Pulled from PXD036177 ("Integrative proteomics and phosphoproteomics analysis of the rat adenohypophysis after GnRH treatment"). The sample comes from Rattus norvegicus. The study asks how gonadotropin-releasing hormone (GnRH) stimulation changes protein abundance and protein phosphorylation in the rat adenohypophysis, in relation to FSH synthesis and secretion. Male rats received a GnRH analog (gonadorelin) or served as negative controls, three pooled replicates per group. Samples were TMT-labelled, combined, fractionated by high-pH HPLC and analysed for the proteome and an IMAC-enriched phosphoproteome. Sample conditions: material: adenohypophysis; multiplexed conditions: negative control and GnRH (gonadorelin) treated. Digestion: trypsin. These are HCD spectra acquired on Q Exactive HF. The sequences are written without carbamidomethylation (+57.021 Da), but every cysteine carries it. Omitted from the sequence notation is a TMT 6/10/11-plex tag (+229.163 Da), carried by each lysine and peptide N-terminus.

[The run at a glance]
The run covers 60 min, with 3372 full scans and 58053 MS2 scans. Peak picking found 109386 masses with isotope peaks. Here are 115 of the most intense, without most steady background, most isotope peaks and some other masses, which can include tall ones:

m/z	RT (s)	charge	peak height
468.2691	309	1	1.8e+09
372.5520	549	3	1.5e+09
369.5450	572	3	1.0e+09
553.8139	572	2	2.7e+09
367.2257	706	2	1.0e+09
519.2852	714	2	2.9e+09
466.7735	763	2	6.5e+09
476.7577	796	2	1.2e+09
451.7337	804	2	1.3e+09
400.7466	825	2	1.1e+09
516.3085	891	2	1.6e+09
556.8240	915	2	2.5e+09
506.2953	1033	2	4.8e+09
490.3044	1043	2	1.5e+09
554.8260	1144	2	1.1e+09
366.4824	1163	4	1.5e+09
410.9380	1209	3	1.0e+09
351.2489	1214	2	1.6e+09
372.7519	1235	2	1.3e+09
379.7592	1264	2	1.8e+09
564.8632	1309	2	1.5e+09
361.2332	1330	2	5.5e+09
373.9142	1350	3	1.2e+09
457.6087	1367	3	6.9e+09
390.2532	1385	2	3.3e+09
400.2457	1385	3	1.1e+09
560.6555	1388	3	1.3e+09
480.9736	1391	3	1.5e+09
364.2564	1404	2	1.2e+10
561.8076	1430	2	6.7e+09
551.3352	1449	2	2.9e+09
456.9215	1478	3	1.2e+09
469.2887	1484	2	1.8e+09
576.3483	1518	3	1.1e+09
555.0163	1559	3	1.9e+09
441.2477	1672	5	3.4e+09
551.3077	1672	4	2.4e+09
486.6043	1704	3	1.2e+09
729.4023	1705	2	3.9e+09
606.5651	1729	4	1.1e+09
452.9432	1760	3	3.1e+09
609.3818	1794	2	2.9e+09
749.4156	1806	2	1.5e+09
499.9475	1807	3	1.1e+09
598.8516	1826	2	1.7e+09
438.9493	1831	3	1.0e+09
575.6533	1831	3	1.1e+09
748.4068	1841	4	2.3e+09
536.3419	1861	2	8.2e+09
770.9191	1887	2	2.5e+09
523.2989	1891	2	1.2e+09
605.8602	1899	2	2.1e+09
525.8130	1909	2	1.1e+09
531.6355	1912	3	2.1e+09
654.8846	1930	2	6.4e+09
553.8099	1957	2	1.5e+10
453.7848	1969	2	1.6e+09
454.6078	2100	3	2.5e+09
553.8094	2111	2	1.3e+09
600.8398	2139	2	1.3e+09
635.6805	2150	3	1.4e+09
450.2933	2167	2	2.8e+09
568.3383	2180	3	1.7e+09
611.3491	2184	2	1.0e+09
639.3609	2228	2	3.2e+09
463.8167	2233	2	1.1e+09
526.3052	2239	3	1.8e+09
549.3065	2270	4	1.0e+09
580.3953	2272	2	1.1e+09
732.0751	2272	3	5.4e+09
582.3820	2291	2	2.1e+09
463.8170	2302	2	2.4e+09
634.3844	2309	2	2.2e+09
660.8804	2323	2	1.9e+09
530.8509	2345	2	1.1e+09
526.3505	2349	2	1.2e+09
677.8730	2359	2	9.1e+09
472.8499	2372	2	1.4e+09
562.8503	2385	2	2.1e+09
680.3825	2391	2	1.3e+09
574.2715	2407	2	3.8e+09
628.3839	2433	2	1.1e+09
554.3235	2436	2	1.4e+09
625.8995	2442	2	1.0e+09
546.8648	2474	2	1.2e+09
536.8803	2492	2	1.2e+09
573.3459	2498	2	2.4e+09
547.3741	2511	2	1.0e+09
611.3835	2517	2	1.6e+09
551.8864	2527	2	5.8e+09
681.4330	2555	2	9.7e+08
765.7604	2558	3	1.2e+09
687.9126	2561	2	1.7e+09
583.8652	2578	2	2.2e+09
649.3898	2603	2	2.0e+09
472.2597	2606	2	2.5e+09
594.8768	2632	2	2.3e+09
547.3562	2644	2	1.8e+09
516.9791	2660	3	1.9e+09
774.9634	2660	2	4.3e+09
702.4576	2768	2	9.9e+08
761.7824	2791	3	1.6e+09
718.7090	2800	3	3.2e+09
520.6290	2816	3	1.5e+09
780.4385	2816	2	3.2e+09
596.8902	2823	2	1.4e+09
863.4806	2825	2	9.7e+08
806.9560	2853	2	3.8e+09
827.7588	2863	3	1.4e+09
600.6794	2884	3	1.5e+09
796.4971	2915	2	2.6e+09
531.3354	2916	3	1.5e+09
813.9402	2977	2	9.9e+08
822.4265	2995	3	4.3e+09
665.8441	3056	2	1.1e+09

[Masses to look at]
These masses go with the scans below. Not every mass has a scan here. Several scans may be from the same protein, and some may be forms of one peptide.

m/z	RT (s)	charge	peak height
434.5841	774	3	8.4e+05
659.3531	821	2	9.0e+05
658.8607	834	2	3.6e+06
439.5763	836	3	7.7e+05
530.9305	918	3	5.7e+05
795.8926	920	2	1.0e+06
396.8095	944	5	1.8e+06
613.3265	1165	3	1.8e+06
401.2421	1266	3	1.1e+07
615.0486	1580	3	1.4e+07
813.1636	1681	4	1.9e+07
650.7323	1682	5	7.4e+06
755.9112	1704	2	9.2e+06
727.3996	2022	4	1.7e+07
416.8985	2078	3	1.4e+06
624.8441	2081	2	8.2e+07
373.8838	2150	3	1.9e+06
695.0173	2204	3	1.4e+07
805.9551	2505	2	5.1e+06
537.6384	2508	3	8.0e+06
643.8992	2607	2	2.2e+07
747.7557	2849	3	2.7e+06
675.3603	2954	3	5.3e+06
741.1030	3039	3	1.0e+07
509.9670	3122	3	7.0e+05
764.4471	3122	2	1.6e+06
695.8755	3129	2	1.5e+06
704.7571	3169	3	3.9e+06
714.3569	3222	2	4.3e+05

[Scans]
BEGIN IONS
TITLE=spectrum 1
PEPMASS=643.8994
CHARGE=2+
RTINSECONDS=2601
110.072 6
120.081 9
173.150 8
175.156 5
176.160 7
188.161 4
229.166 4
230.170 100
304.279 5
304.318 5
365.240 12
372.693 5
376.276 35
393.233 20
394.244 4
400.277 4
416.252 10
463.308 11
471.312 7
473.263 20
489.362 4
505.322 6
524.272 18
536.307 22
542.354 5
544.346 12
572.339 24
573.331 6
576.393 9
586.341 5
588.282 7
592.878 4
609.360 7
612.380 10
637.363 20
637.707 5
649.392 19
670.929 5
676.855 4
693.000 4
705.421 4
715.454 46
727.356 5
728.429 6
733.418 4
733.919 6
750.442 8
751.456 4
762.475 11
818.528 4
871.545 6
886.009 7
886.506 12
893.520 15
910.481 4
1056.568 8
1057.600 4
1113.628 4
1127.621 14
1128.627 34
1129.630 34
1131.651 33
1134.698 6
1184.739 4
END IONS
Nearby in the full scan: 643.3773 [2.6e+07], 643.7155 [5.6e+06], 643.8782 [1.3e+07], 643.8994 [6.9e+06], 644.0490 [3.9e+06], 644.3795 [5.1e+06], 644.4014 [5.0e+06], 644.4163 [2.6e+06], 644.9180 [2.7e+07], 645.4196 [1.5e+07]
What each peak is: 376.276 (y1); 505.322 (y2); 715.454 (y4); 871.545 (y6); 416.252 (b1); 572.339 (b3); 544.346 (a3); 230.170 (cleaved tag)
Leading candidate: WGVPIEK
Confidence in the match: 0.98
Protein: DNA topoisomerase 1 (Top1, Q9WUL0)

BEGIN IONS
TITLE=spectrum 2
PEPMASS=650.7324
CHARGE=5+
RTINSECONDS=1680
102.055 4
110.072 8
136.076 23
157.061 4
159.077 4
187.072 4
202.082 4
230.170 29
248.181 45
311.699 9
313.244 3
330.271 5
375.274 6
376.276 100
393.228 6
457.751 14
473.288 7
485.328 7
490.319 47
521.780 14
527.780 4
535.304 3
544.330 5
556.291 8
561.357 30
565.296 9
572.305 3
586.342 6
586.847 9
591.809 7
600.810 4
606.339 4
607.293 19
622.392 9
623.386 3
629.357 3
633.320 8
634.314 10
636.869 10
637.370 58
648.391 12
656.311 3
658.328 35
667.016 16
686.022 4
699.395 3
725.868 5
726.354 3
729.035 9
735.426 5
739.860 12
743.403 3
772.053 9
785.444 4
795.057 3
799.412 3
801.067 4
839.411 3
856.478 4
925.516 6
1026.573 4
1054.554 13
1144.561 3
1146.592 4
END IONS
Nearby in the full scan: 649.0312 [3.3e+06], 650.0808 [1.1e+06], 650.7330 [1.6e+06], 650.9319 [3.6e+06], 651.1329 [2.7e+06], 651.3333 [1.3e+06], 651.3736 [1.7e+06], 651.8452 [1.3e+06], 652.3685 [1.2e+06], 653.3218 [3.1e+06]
What each peak is: 376.276 (y1); 490.319 (y2); 561.357 (y3); 648.391 (y4); 735.426 (y5); 485.328 (b3); 622.392 (b4); 311.699 (b4++); 785.444 (b5); 393.228 (b5++); 457.751 (b6++); 521.780 (b7++); 565.296 (b8++); 600.810 (b9++); 658.328 (b10++); 739.860 (b11++); 667.016 (b13+++); 686.022 (b14+++); 729.035 (b15+++); 772.053 (b16+++); 801.067 (b17+++); 473.288 (y2-NH3); 544.330 (y3-NH3); 556.291 (b8-H2O++); 591.809 (b9-H2O++); 159.077 (int. SA); 187.072 (int. AD); 202.082 (int. SN); 102.055 (imm. E); 110.072 (imm. H); 136.076 (imm. Y); 230.170 (cleaved tag)
Leading candidate: AIAHYEQSADYYKGEESNSSANK
Confidence in the match: 0.99
Protein: Alpha-soluble NSF attachment protein (Napa, P54921)

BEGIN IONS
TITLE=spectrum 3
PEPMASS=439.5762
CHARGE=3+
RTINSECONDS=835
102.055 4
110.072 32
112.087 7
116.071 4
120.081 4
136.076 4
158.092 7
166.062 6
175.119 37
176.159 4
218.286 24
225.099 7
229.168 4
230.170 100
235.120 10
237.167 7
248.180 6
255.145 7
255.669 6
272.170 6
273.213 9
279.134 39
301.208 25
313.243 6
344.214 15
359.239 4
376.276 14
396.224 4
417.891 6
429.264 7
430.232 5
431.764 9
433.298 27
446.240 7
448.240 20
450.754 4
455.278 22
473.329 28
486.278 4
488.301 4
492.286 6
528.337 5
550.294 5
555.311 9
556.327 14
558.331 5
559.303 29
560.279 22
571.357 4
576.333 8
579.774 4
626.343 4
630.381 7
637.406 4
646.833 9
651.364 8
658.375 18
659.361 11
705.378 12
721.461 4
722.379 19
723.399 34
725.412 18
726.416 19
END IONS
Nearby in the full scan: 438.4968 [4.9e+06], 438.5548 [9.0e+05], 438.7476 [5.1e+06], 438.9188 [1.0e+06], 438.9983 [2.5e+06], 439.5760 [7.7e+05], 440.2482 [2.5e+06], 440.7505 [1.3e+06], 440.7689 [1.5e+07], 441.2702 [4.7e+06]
What each peak is: 175.119 (y1); 272.170 (y2); 446.240 (y4); 560.279 (y5); 344.214 (b1); 559.303 (b4); 658.375 (b5); 158.092 (y1-NH3); 255.145 (y2-NH3); 630.381 (a5); 112.087 (imm. R-NH3); 230.170 (cleaved tag)
Leading candidate: NASGVVNSSPR
Confidence in the match: 0.99
Protein: Macoilin (Maco1, Q4V7D3)

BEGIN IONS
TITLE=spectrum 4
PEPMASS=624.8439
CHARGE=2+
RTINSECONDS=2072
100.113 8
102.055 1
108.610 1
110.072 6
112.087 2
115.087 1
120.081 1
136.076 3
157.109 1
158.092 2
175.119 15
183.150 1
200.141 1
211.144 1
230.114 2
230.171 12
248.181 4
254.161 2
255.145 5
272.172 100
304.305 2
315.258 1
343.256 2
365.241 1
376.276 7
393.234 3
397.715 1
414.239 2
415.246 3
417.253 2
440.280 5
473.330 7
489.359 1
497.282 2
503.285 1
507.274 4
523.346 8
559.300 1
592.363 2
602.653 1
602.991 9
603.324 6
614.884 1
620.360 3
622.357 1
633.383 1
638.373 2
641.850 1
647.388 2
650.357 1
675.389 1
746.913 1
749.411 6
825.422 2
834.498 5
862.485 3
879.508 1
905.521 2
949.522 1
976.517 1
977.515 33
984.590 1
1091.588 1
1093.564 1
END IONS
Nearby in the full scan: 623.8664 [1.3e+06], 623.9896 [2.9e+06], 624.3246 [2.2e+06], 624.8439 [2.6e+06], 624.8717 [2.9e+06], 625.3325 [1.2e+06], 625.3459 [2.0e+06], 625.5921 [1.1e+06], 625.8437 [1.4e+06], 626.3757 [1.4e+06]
What each peak is: 175.119 (y1); 272.172 (y2); 393.234 (b1); 507.274 (b2); 620.360 (b3); 862.485 (b5); 977.515 (b6); 157.109 (y1-H2O); 158.092 (y1-NH3); 254.161 (y2-H2O); 255.145 (y2-NH3); 365.241 (a1); 592.363 (a3); 834.498 (a5); 949.522 (a6); 102.055 (imm. E); 112.087 (imm. R-NH3); 136.076 (imm. Y); 230.171 (cleaved tag)
Leading candidate: YNIELDPR
Confidence in the match: 0.99
Protein: Casein kinase II subunit alpha (Csnk2a1, P19139)

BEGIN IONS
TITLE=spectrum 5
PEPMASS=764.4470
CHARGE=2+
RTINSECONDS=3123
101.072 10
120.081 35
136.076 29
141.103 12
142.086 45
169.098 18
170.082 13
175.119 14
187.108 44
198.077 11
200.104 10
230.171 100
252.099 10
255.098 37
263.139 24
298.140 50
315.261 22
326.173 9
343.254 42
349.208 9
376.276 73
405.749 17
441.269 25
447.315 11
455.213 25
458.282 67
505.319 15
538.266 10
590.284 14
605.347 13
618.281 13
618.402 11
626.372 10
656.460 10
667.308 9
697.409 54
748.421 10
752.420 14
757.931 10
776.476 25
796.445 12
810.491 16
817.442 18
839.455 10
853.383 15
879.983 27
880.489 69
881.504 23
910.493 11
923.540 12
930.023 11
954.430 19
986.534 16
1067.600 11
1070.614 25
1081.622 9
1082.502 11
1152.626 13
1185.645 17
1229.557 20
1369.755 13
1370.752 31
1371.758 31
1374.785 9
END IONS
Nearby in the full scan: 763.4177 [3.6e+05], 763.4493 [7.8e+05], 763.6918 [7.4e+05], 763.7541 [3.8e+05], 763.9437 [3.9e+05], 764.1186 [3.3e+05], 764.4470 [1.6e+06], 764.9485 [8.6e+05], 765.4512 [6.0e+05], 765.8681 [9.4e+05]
What each peak is: 376.276 (y1); 505.319 (y2); 618.402 (y3); 776.476 (y5); 923.540 (y6); 1070.614 (y7); 1185.645 (y8); 343.254 (b1); 458.282 (b2); 605.347 (b3); 752.420 (b4); 839.455 (b5); 910.493 (b6); 1152.626 (b8); 315.261 (a1); 120.081 (imm. F); 230.171 (cleaved tag)
Leading candidate: IDFFSALEK
Confidence in the match: 0.99
Protein: protein-serine/threonine phosphatase (Ssh2, A0ABK0L091)

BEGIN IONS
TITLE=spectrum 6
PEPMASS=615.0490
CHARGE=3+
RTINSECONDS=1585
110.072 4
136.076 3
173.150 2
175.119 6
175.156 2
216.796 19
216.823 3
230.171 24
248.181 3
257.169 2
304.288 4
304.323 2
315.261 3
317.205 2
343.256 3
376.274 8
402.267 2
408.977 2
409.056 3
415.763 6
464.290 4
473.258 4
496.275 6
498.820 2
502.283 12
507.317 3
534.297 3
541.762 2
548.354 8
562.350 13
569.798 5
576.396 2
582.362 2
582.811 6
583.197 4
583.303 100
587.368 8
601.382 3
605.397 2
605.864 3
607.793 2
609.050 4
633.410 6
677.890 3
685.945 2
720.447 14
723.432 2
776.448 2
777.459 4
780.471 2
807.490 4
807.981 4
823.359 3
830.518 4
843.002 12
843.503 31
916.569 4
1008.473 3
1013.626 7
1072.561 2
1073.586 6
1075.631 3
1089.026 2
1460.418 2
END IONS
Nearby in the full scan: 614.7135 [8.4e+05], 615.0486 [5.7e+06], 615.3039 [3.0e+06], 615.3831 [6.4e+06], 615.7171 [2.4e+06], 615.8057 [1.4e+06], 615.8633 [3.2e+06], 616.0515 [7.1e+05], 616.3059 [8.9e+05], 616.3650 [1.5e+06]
What each peak is: 376.274 (y1); 576.396 (y3); 633.410 (y4); 720.447 (y5); 916.569 (y7); 1013.626 (y8); 507.317 (y8++); 685.945 (y9++); 473.258 (b3); 830.518 (b4); 415.763 (b4++); 464.290 (b5++); 562.350 (b7++); 605.864 (b8++); 677.890 (b10++); 609.050 (p-H2O+++); 230.171 (cleaved tag)
Leading candidate: GGEKPPVSGSLK
Confidence in the match: 0.99
Protein: THO complex subunit 2 (Thoc2, A0A0G2K8V3)

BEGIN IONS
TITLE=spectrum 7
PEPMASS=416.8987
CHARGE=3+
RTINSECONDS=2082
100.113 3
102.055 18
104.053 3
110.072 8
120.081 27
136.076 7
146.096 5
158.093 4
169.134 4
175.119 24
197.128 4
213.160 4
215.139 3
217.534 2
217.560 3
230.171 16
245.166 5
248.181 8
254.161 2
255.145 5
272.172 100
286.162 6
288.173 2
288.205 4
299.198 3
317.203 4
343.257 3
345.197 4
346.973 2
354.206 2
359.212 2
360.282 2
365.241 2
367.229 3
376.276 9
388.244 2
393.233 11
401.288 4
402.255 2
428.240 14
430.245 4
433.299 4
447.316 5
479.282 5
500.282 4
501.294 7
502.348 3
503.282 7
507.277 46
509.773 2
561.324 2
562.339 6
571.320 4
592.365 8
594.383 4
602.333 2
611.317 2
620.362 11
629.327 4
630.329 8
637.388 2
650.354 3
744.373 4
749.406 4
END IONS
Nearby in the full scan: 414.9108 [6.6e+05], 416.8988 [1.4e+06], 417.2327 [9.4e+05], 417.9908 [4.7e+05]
The same neutral mass as scan 4, at another charge and at about the same time. Shared peaks include that scan's b1, b2, b3, y1 and y2.
What each peak is: 175.119 (y1); 272.172 (y2); 500.282 (y4); 629.327 (y5); 393.233 (b1); 507.277 (b2); 620.362 (b3); 749.406 (b4); 158.093 (y1-NH3); 254.161 (y2-H2O); 255.145 (y2-NH3); 611.317 (y5-H2O); 365.241 (a1); 479.282 (a2); 592.365 (a3); 102.055 (imm. E); 136.076 (imm. Y); 230.171 (cleaved tag)
Leading candidate: YNIELDPR
Confidence in the match: 0.98
Protein: Casein kinase II subunit alpha (Csnk2a1, P19139)

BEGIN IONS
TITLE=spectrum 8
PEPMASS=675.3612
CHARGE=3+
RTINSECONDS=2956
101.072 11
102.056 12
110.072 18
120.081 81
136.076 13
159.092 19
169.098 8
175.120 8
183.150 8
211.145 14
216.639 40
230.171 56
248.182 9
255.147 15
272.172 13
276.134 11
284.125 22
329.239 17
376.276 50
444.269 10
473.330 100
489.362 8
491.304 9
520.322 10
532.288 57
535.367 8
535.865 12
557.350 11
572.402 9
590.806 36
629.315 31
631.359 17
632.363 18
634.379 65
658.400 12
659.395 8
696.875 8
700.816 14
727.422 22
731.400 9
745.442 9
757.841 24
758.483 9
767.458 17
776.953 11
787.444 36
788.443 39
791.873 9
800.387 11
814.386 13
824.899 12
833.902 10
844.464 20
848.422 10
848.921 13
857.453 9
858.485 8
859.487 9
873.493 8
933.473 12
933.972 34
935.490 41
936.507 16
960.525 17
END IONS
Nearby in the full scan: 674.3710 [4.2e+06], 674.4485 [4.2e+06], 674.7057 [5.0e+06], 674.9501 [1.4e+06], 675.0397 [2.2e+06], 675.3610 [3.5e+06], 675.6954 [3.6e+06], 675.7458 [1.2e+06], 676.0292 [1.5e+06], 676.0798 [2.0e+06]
What each peak is: 376.276 (y1); 491.304 (y2); 767.458 (y4); 590.806 (y7++); 791.873 (y11++); 848.422 (y12++); 329.239 (b1); 844.464 (b6); 102.056 (imm. E); 136.076 (imm. Y); 230.171 (cleaved tag); 848.921 (y12++ 13C)
Leading candidate: VLGTEDLYDYIDK with a sodium ion in place of a proton (+21.982 Da) (unlocalised)
Confidence in the match: 0.35
Protein: Casein kinase II subunit alpha (Csnk2a1, P19139), if the peptide is right

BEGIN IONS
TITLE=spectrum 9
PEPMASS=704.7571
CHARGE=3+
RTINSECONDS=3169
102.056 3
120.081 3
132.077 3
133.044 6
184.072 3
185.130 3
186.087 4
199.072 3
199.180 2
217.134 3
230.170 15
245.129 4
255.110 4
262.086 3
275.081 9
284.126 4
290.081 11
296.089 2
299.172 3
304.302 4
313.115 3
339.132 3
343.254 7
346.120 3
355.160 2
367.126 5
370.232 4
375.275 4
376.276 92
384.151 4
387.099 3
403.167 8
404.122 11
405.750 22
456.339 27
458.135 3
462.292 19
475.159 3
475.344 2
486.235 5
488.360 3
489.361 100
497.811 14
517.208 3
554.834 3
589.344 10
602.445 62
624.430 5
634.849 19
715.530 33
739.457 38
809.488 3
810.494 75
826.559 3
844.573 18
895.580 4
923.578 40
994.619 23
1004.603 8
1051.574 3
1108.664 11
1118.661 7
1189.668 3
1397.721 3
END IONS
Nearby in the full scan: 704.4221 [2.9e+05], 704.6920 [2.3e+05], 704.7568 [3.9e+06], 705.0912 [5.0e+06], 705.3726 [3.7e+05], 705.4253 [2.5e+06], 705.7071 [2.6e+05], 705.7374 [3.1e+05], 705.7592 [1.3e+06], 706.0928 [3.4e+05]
What each peak is: 376.276 (y1); 489.361 (y2); 602.445 (y3); 715.530 (y4); 844.573 (y5); 1004.603 (y6); 343.254 (b1); 456.339 (b2); 624.430 (b4); 739.457 (b5); 810.494 (b6); 923.578 (b7); 994.619 (b8); 1108.664 (b9); 1397.721 (b11); 826.559 (y5-H2O); 895.580 (a7); 185.130 (int. AL); 186.087 (int. AN); 262.086 (int. CE-CO); 275.081 (int. NC); 284.126 (int. PAD); 290.081 (int. CE); 299.172 (int. LAN); 346.120 (int. ANC); 355.160 (int. PADA); 403.167 (int. CEL); 404.122 (int. NCE); 475.159 (int. ANCE); 517.208 (int. NCEL); 102.056 (imm. E); 133.044 (imm. C(cam)); 230.170 (cleaved tag)
Leading candidate: LLPADALANCELLLK
Confidence in the match: 0.99
Protein: TBC1 domain family member 4 (Tbc1d4, D3ZGN0)

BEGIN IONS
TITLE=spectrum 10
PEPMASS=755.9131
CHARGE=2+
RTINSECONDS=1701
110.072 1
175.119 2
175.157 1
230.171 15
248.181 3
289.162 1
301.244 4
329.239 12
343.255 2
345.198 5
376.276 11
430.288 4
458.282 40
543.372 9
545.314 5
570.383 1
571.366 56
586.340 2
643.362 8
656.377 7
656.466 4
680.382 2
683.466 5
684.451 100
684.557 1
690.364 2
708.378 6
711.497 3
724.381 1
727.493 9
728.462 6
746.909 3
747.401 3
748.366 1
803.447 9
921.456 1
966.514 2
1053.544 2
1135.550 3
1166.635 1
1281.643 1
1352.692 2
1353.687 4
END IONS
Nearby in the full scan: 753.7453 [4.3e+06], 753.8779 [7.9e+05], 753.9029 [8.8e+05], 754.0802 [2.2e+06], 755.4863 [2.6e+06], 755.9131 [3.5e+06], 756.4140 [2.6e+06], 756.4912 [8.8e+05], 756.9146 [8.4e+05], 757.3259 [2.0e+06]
What each peak is: 376.276 (y1); 803.447 (y5); 966.514 (y6); 1053.544 (y7); 1166.635 (y8); 345.198 (b1); 458.282 (b2); 545.314 (b3); 708.378 (b4); 1135.550 (b8); 690.364 (b4-H2O); 430.288 (a2); 680.382 (a4); 746.909 (p-H2O++); 747.401 (p-NH3++); 230.171 (cleaved tag)
Leading candidate: DLSYPTNDK
Confidence in the match: 0.99
Protein: TBC1 domain family member 4 (Tbc1d4, D3ZGN0)

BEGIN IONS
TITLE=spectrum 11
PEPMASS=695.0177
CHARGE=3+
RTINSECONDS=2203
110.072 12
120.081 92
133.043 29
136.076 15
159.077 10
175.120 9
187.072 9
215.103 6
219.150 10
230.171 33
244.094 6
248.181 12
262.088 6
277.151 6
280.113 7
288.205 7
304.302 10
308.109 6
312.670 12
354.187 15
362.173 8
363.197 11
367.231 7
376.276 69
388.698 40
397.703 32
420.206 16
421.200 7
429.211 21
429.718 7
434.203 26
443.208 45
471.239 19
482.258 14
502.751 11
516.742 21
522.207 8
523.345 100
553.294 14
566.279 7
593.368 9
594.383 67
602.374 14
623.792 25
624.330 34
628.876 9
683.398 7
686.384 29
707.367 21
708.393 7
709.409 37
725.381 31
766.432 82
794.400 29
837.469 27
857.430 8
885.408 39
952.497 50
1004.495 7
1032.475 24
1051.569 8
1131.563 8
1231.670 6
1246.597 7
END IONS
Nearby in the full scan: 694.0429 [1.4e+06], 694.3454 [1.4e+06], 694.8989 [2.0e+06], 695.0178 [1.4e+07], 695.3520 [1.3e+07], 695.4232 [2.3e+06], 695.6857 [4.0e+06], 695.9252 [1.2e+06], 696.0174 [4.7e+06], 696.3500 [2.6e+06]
What each peak is: 376.276 (y1); 523.345 (y2); 594.383 (y3); 709.409 (y4); 766.432 (y5); 837.469 (y6); 952.497 (y7); 1051.569 (y8); 367.231 (b1); 482.258 (b2); 553.294 (b3); 277.151 (b3++); 624.330 (b4); 312.670 (b4++); 725.381 (b5); 363.197 (b5++); 885.408 (b6); 443.208 (b6++); 1032.475 (b7); 516.742 (b7++); 566.279 (b8++); 623.792 (b9++); 707.367 (b5-H2O); 354.187 (b5-H2O++); 434.203 (b6-H2O++); 159.077 (int. DA-CO); 187.072 (int. DA); 215.103 (int. VD); 244.094 (int. DAG); 262.088 (int. TC); 280.113 (int. CF-CO); 308.109 (int. CF); 362.173 (int. FVD); 110.072 (imm. H); 120.081 (imm. F); 133.043 (imm. C(cam)); 230.171 (cleaved tag)
Leading candidate: HDAATCFVDAGN[Deamidated]AFK
Confidence in the match: 0.99
Protein: Alpha-soluble NSF attachment protein (Napa, P54921)

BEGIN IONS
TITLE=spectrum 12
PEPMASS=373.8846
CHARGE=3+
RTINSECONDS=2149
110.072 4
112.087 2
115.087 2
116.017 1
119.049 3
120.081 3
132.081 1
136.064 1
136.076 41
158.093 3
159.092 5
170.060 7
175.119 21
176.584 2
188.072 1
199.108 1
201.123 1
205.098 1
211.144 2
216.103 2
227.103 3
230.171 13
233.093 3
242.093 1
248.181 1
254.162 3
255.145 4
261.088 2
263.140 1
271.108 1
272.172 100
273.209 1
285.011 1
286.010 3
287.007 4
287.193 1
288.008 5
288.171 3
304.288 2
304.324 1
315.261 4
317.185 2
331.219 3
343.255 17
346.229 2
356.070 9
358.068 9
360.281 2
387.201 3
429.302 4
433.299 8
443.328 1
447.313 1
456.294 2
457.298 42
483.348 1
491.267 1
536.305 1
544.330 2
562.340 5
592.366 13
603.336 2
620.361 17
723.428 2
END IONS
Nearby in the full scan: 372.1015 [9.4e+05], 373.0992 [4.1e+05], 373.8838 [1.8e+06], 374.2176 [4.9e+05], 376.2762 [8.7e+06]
What each peak is: 175.119 (y1); 272.172 (y2); 387.201 (y3); 343.255 (b1); 457.298 (b2); 620.361 (b3); 158.093 (y1-NH3); 254.162 (y2-H2O); 255.145 (y2-NH3); 603.336 (b3-NH3); 315.261 (a1); 429.302 (a2); 592.366 (a3); 112.087 (imm. R-NH3); 136.076 (imm. Y); 230.171 (cleaved tag)
Leading candidate: LNYLDPR
Confidence in the match: 0.98
Protein: DNA topoisomerase 1 (Top1, Q9WUL0) (or a close relative)

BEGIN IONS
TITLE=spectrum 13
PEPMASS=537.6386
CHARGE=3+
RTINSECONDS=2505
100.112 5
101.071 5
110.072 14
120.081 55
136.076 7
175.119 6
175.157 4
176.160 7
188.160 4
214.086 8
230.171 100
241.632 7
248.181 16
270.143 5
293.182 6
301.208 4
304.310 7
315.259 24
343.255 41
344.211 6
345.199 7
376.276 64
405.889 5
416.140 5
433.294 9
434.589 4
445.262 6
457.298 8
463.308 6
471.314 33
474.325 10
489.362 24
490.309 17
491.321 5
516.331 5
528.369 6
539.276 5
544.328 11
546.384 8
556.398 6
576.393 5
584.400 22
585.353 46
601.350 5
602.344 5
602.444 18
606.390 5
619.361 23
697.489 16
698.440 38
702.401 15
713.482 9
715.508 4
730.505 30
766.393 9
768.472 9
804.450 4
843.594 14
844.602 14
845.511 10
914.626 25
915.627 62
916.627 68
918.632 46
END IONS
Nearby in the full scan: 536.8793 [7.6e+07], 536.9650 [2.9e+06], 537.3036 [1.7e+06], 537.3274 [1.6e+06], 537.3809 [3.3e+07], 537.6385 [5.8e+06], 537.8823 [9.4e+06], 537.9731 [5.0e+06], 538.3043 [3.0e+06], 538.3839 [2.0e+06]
What each peak is: 376.276 (y1); 619.361 (y3); 766.393 (y4); 344.211 (b1); 457.298 (b2); 585.353 (b3); 698.440 (b4); 845.511 (b5); 601.350 (y3-H2O); 602.344 (y3-NH3); 702.401 (y4-CH4SO); 101.071 (imm. Q); 120.081 (imm. F); 230.171 (cleaved tag)
Leading candidate: NLQLFM[Oxidation]ENK
Confidence in the match: 0.99
Protein: DNA topoisomerase 1 (Top1, Q9WUL0)

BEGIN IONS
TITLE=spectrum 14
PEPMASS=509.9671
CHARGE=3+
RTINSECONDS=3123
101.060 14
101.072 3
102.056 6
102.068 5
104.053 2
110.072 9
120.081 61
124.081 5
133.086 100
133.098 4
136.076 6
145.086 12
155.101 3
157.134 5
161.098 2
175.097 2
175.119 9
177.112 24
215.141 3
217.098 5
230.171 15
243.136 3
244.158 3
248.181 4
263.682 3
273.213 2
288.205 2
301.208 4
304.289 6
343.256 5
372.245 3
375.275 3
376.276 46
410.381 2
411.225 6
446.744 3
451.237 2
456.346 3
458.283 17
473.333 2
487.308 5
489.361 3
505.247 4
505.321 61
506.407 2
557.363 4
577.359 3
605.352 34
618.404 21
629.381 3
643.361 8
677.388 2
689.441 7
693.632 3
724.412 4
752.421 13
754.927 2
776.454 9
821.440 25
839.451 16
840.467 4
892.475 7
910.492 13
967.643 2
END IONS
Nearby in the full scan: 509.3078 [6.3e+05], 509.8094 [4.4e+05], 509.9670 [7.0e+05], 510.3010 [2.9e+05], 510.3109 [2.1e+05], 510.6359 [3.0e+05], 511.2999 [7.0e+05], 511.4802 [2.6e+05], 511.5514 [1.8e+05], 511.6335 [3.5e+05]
The same neutral mass as scan 5, at another charge and at about the same time. Shared peaks include that scan's b2, b3, b4, b5, b6, y1, y2 and y3.
What each peak is: 376.276 (y1); 505.321 (y2); 618.404 (y3); 689.441 (y4); 343.256 (b1); 458.283 (b2); 605.352 (b3); 752.421 (b4); 839.451 (b5); 910.492 (b6); 487.308 (y2-H2O); 244.158 (y2-H2O++); 821.440 (b5-H2O); 892.475 (b6-H2O); 577.359 (a3); 215.141 (int. LE-CO); 243.136 (int. LE); 102.056 (imm. E); 120.081 (imm. F); 230.171 (cleaved tag)
Leading candidate: IDFFSALEK
Confidence in the match: 0.99
Protein: protein-serine/threonine phosphatase (Ssh2, A0ABK0L091)

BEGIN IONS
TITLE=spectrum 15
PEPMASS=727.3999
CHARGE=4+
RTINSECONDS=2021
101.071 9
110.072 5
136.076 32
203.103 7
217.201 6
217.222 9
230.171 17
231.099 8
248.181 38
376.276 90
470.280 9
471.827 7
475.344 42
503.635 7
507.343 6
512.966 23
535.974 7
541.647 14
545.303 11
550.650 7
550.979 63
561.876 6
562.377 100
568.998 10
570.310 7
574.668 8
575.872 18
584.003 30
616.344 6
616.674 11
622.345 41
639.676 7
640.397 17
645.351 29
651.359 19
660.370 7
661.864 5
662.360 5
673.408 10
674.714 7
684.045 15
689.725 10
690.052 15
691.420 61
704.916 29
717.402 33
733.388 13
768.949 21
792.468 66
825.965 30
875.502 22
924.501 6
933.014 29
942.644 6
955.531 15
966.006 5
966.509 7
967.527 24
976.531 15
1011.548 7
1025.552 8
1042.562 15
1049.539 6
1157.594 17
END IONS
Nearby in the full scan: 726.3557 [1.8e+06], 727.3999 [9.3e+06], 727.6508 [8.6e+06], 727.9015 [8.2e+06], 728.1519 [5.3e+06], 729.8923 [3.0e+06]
What each peak is: 376.276 (y1); 475.344 (y2); 562.377 (y3); 691.420 (y4); 792.468 (y5); 955.531 (y6); 1042.562 (y7); 1157.594 (y8); 942.644 (b4); 471.827 (b4++); 507.343 (b5++); 575.872 (b6++); 640.397 (b7++); 704.916 (b8++); 470.280 (b8+++); 768.949 (b9++); 512.966 (b9+++); 825.965 (b10++); 550.979 (b10+++); 875.502 (b11++); 584.003 (b11+++); 933.014 (b12++); 622.345 (b12+++); 976.531 (b13++); 651.359 (b13+++); 673.408 (y4-H2O); 924.501 (b12-NH3++); 967.527 (b13-H2O++); 1049.539 (b14-NH3++); 203.103 (int. TE-CO); 231.099 (int. TE); 101.071 (imm. Q); 110.072 (imm. H); 136.076 (imm. Y); 230.171 (cleaved tag)
Leading candidate: KLLEAHEEQNVDSYTESVK
Confidence in the match: 0.99
Protein: Alpha-soluble NSF attachment protein (Napa, P54921)

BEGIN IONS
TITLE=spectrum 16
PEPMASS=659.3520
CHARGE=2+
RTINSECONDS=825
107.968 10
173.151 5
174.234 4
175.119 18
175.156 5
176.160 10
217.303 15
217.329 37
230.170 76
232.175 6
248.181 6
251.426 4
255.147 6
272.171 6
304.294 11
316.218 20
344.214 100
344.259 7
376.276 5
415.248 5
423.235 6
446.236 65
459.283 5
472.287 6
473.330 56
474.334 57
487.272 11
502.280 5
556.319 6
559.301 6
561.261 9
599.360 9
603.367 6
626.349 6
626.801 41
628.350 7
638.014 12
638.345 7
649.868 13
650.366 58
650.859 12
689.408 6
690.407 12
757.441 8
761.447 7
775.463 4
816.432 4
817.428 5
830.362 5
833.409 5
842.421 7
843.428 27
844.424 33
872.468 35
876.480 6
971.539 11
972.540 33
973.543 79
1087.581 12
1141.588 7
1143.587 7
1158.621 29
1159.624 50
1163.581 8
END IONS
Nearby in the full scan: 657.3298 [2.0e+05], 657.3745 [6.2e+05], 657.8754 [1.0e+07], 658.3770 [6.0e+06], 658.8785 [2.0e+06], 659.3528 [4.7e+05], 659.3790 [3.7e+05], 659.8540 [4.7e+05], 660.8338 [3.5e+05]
Against scan 3, this peptide measures about 0.98 Da heavier. Shared peaks include that scan's b1, b4, y1, y2 and y4. Shifted by that mass: that scan's y5 to 561.261.
What each peak is: 175.119 (y1); 272.171 (y2); 446.236 (y4); 561.261 (y5); 816.432 (y8); 344.214 (b1); 415.248 (b2); 502.280 (b3); 559.301 (b4); 757.441 (b6); 872.468 (b7); 1143.587 (b10); 255.147 (y2-NH3); 316.218 (a1); 230.170 (cleaved tag)
Leading candidate: NASGVVN[Deamidated]SSPR
Confidence in the match: 0.99
Protein: Macoilin (Maco1, Q4V7D3)

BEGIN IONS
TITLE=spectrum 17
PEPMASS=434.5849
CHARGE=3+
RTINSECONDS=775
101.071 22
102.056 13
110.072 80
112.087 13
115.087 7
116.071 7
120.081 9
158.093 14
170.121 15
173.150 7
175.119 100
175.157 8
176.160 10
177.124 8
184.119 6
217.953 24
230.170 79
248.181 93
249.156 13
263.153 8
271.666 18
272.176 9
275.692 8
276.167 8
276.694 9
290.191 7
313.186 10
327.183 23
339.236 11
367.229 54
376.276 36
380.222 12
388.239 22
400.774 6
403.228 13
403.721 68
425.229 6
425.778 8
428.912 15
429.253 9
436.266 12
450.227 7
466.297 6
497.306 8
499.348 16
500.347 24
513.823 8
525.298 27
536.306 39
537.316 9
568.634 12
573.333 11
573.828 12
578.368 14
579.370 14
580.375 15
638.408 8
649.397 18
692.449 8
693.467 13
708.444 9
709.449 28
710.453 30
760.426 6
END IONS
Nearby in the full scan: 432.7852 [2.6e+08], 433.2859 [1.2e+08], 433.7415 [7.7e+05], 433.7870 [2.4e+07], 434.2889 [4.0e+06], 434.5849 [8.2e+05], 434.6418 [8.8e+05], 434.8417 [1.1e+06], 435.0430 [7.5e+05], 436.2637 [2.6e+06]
What each peak is: 376.276 (y1); 536.306 (y2); 649.397 (y3); 388.239 (b2); 525.298 (b3); 263.153 (b3++); 327.183 (b4++); 760.426 (y4-NH3); 497.306 (a3); 428.912 (p-NH3+++); 101.071 (imm. Q); 110.072 (imm. H); 230.170 (cleaved tag)
Leading candidate: TGHQICK
Confidence in the match: 0.98
Protein: CXXC-type zinc finger protein 5 (Cxxc5, Q5XIQ3) (or a close relative)

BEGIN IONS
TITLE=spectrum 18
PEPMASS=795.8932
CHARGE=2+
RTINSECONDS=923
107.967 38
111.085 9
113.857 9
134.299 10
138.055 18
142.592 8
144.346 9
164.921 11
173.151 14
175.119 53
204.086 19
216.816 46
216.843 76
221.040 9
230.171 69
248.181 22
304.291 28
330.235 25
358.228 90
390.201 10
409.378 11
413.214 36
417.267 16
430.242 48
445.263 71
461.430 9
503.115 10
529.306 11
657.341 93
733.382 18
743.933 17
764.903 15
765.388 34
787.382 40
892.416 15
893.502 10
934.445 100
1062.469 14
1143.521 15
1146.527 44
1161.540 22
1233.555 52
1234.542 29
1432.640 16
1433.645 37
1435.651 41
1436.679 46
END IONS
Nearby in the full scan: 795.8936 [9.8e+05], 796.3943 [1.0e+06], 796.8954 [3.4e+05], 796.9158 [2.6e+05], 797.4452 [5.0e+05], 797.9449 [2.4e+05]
What each peak is: 175.119 (y1); 430.242 (y4); 529.306 (y5); 934.445 (y9); 1146.527 (y11); 1233.555 (y12); 358.228 (b1); 445.263 (b2); 657.341 (b4); 1062.469 (b8); 1161.540 (b9); 413.214 (y4-NH3); 1143.521 (b9-H2O); 330.235 (a1); 417.267 (a2); 787.382 (p-NH3++); 230.171 (cleaved tag)
Leading candidate: QSPDGTCSVPSAR
Confidence in the match: 0.99
Protein: Leucyl-cystinyl aminopeptidase (Lnpep, P97629)

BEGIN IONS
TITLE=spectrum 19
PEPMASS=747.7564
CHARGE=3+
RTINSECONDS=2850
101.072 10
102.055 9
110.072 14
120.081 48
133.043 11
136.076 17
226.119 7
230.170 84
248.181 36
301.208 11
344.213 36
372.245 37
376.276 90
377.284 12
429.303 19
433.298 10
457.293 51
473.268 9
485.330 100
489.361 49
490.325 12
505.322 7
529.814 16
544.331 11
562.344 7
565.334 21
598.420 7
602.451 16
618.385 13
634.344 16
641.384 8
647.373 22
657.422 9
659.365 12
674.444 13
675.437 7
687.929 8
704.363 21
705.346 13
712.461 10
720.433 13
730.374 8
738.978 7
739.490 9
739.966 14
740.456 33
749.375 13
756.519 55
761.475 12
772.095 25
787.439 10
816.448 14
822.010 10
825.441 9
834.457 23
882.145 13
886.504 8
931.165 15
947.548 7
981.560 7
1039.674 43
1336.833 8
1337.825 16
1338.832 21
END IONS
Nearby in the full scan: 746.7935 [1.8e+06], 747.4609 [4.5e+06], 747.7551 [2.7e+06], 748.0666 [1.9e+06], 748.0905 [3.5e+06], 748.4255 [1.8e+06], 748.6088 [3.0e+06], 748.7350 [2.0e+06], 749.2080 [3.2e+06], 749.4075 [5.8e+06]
What each peak is: 376.276 (y1); 489.361 (y2); 674.444 (y4); 761.475 (y5); 981.560 (y7); 529.814 (b7++); 565.334 (b8++); 659.365 (b10++); 101.072 (imm. Q); 136.076 (imm. Y); 230.170 (cleaved tag)
Leading candidate: RPDLYALAMGYSGQLK
Confidence in the match: 0.98
Protein: THO complex subunit 2 (Thoc2, A0A0G2K8V3)
Probable second peptide in the scan: NLPSVPGLLK (2+), giving 641.384 (b4); 740.456 (b5); 756.519 (y5); 1039.674 (y8)

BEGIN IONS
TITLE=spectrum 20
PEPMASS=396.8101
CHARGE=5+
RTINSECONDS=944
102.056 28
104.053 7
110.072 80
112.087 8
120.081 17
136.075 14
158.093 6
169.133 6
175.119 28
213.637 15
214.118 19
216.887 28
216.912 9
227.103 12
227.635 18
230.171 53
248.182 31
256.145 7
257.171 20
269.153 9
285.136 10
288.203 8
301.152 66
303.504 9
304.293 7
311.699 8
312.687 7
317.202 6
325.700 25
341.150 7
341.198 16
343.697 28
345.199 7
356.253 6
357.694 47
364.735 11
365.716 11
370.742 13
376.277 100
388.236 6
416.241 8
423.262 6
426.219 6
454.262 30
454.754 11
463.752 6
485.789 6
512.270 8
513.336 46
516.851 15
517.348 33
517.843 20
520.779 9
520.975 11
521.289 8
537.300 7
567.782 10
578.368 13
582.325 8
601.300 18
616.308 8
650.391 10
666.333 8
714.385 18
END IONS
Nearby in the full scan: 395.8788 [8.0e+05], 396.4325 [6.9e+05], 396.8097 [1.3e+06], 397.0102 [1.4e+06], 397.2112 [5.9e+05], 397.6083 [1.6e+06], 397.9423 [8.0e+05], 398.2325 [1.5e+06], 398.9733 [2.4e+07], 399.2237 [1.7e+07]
What each peak is: 376.277 (y1); 513.336 (y2); 257.171 (y2++); 650.391 (y3); 325.700 (y3++); 463.752 (y5++); 520.779 (y6++); 317.202 (b1); 454.262 (b2); 227.635 (b2++); 601.300 (b3); 301.152 (b3++); 714.385 (b4); 357.694 (b4++); 454.754 (y5-H2O++); 512.270 (y6-NH3++); 537.300 (b3-CH4SO); 227.103 (int. PE); 285.136 (int. FH); 102.056 (imm. E); 104.053 (imm. M); 110.072 (imm. H); 120.081 (imm. F); 230.171 (cleaved tag)
Leading candidate: SHM[Oxidation]IPENEFHHK
Confidence in the match: 0.99
Protein: THO complex subunit 2 (Thoc2, A0A0G2K8V3)

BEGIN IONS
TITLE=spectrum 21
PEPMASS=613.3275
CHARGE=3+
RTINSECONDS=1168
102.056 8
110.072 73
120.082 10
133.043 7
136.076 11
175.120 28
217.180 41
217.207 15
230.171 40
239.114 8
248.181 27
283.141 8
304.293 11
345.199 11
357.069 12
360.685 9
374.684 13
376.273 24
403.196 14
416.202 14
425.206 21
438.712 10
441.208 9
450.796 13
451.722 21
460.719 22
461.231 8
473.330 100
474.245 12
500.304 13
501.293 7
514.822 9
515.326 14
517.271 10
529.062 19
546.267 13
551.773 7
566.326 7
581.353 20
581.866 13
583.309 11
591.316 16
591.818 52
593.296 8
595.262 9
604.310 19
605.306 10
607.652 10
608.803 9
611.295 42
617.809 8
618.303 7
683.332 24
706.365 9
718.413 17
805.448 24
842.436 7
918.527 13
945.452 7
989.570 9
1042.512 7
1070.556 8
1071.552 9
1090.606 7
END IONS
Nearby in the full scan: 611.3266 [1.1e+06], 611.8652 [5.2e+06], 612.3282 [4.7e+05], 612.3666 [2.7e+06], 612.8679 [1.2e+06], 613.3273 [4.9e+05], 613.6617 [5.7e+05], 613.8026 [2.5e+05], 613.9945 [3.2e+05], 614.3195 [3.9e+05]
What each peak is: 376.273 (y1); 473.330 (y2); 718.413 (y4); 805.448 (y5); 918.527 (y6); 989.570 (y7); 1090.606 (y8); 345.199 (b1); 474.245 (b2); 611.295 (b3); 374.684 (b4++); 425.206 (b5++); 460.719 (b6++); 517.271 (b7++); 617.809 (b9++); 683.332 (b10++); 593.296 (b3-H2O); 416.202 (b5-H2O++); 451.722 (b6-H2O++); 551.773 (b8-H2O++); 608.803 (b9-H2O++); 583.309 (a3); 607.652 (p-NH3+++); 239.114 (int. HT); 102.056 (imm. E); 110.072 (imm. H); 230.171 (cleaved tag)
Leading candidate: DEHHTALSNMPK
Confidence in the match: 0.99
Protein: Leucyl-cystinyl aminopeptidase (Lnpep, P97629)

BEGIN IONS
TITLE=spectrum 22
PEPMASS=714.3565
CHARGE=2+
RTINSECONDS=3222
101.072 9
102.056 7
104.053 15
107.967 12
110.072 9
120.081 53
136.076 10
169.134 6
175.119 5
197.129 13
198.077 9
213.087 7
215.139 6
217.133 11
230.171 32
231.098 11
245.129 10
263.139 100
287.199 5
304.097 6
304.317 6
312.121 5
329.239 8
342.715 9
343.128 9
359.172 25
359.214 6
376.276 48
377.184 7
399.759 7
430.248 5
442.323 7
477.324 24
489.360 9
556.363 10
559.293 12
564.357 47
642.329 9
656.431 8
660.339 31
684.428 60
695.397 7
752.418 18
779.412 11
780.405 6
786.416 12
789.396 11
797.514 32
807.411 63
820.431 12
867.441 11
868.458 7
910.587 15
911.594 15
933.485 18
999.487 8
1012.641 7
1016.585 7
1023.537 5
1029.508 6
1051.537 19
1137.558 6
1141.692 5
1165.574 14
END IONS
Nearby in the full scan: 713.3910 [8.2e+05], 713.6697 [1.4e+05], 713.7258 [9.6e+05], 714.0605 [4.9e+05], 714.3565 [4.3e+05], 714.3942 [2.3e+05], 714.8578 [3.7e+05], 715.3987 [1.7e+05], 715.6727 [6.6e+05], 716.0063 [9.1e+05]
What each peak is: 263.139 (y2); 377.184 (y3); 359.214 (b1); 430.248 (b2); 559.293 (b3); 660.339 (b4); 807.411 (b5); 1051.537 (b7); 1165.574 (b8); 245.129 (y2-H2O); 359.172 (y3-H2O); 642.329 (b4-H2O); 789.396 (b5-H2O); 779.412 (a5); 1023.537 (a7); 102.056 (imm. E); 120.081 (imm. F); 230.171 (cleaved tag)
Leading candidate: EAETFPFNPF
Confidence in the match: 0.99
Protein: Catalase (Cat, P04762)

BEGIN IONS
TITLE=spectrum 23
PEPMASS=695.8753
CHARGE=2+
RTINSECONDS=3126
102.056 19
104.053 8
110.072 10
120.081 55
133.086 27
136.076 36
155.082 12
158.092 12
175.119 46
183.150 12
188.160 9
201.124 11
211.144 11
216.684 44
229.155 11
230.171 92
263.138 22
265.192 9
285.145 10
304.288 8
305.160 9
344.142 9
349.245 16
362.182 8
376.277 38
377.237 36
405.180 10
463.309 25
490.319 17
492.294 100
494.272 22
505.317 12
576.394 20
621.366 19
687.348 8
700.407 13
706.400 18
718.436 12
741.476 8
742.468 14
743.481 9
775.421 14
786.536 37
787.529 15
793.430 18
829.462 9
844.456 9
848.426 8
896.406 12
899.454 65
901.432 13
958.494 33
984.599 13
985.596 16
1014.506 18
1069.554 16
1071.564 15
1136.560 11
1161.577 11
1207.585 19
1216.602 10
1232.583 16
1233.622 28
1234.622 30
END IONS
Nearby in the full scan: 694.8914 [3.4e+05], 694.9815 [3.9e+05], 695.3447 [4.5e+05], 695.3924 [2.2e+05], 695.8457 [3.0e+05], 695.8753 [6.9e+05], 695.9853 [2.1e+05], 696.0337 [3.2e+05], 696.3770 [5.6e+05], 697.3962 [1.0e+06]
What each peak is: 175.119 (y1); 492.294 (y4); 901.432 (y7); 1014.506 (y8); 377.237 (b1); 490.319 (b2); 621.366 (b3); 899.454 (b5); 1069.554 (b7); 158.092 (y1-NH3); 305.160 (y2-NH3); 362.182 (y3-NH3); 349.245 (a1); 687.348 (p-NH3++); 104.053 (imm. M); 120.081 (imm. F); 136.076 (imm. Y); 230.171 (cleaved tag)
Leading candidate: FLMYDLGFR
Confidence in the match: 0.99
Protein: TBC1 domain family member 4 (Tbc1d4, D3ZGN0)

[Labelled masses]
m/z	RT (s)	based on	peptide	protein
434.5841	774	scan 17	TGHQICK	Cxxc5 (or a close relative)
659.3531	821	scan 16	NASGVVN[Deamidated]SSPR	Maco1
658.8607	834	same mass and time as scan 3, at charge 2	NASGVVNSSPR	Maco1
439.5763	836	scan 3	NASGVVNSSPR	Maco1
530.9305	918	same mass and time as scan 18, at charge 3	QSPDGTCSVPSAR	Lnpep
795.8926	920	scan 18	QSPDGTCSVPSAR	Lnpep
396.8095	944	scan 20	SHM[Oxidation]IPENEFHHK	Thoc2
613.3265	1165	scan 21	DEHHTALSNMPK	Lnpep
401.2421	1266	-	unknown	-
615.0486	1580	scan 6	GGEKPPVSGSLK	Thoc2
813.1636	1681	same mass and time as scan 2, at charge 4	AIAHYEQSADYYKGEESNSSANK	Napa
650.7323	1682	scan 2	AIAHYEQSADYYKGEESNSSANK	Napa
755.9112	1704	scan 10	DLSYPTNDK	Tbc1d4
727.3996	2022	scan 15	KLLEAHEEQNVDSYTESVK	Napa
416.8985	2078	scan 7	YNIELDPR	Csnk2a1
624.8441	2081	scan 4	YNIELDPR	Csnk2a1
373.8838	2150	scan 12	LNYLDPR	Top1 (or a close relative)
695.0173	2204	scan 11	HDAATCFVDAGN[Deamidated]AFK	Napa
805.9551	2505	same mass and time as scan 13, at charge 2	NLQLFM[Oxidation]ENK	Top1
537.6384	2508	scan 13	NLQLFM[Oxidation]ENK	Top1
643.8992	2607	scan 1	WGVPIEK	Top1
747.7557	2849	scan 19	RPDLYALAMGYSGQLK	Thoc2
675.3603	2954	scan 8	VLGTEDLYDYIDK plus a sodium ion in place of a proton (+21.982 Da), site not determined (only a guess)	Csnk2a1, if the peptide is right
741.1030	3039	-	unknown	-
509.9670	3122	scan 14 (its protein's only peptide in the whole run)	IDFFSALEK	Ssh2 (rests on one peptide)
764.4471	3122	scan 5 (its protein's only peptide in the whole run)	IDFFSALEK	Ssh2 (rests on one peptide)
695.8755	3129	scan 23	FLMYDLGFR	Tbc1d4
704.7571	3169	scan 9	LLPADALANCELLLK	Tbc1d4
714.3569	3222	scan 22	EAETFPFNPF	Cat

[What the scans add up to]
- Scans 1, 12 and 13: 3 peptides of DNA topoisomerase 1 (Top1, Q9WUL0). These scans cover residues 552-560, 723-729 and 738-744 of its 767 residues. 1 of the peptides could also come from a close relative.
- Scans 2, 11 and 15: 3 peptides of Alpha-soluble NSF attachment protein (Napa, P54921). These scans cover residues 79-93, 141-163 and 246-264 of its 295 residues.
- Scans 6, 19 and 20: 3 peptides of THO complex subunit 2 (Thoc2, A0A0G2K8V3). These scans cover residues 1159-1174, 1178-1189 and 1381-1392 of its 1621 residues.
- Scans 9, 10 and 23: 3 peptides of TBC1 domain family member 4 (Tbc1d4, D3ZGN0). These scans cover residues 1043-1051 and 1278-1301 of its 1308 residues.
- Scans 18 and 21: 2 peptides of Leucyl-cystinyl aminopeptidase (Lnpep, P97629). These scans cover residues 97-109 and 322-333 of its 1025 residues.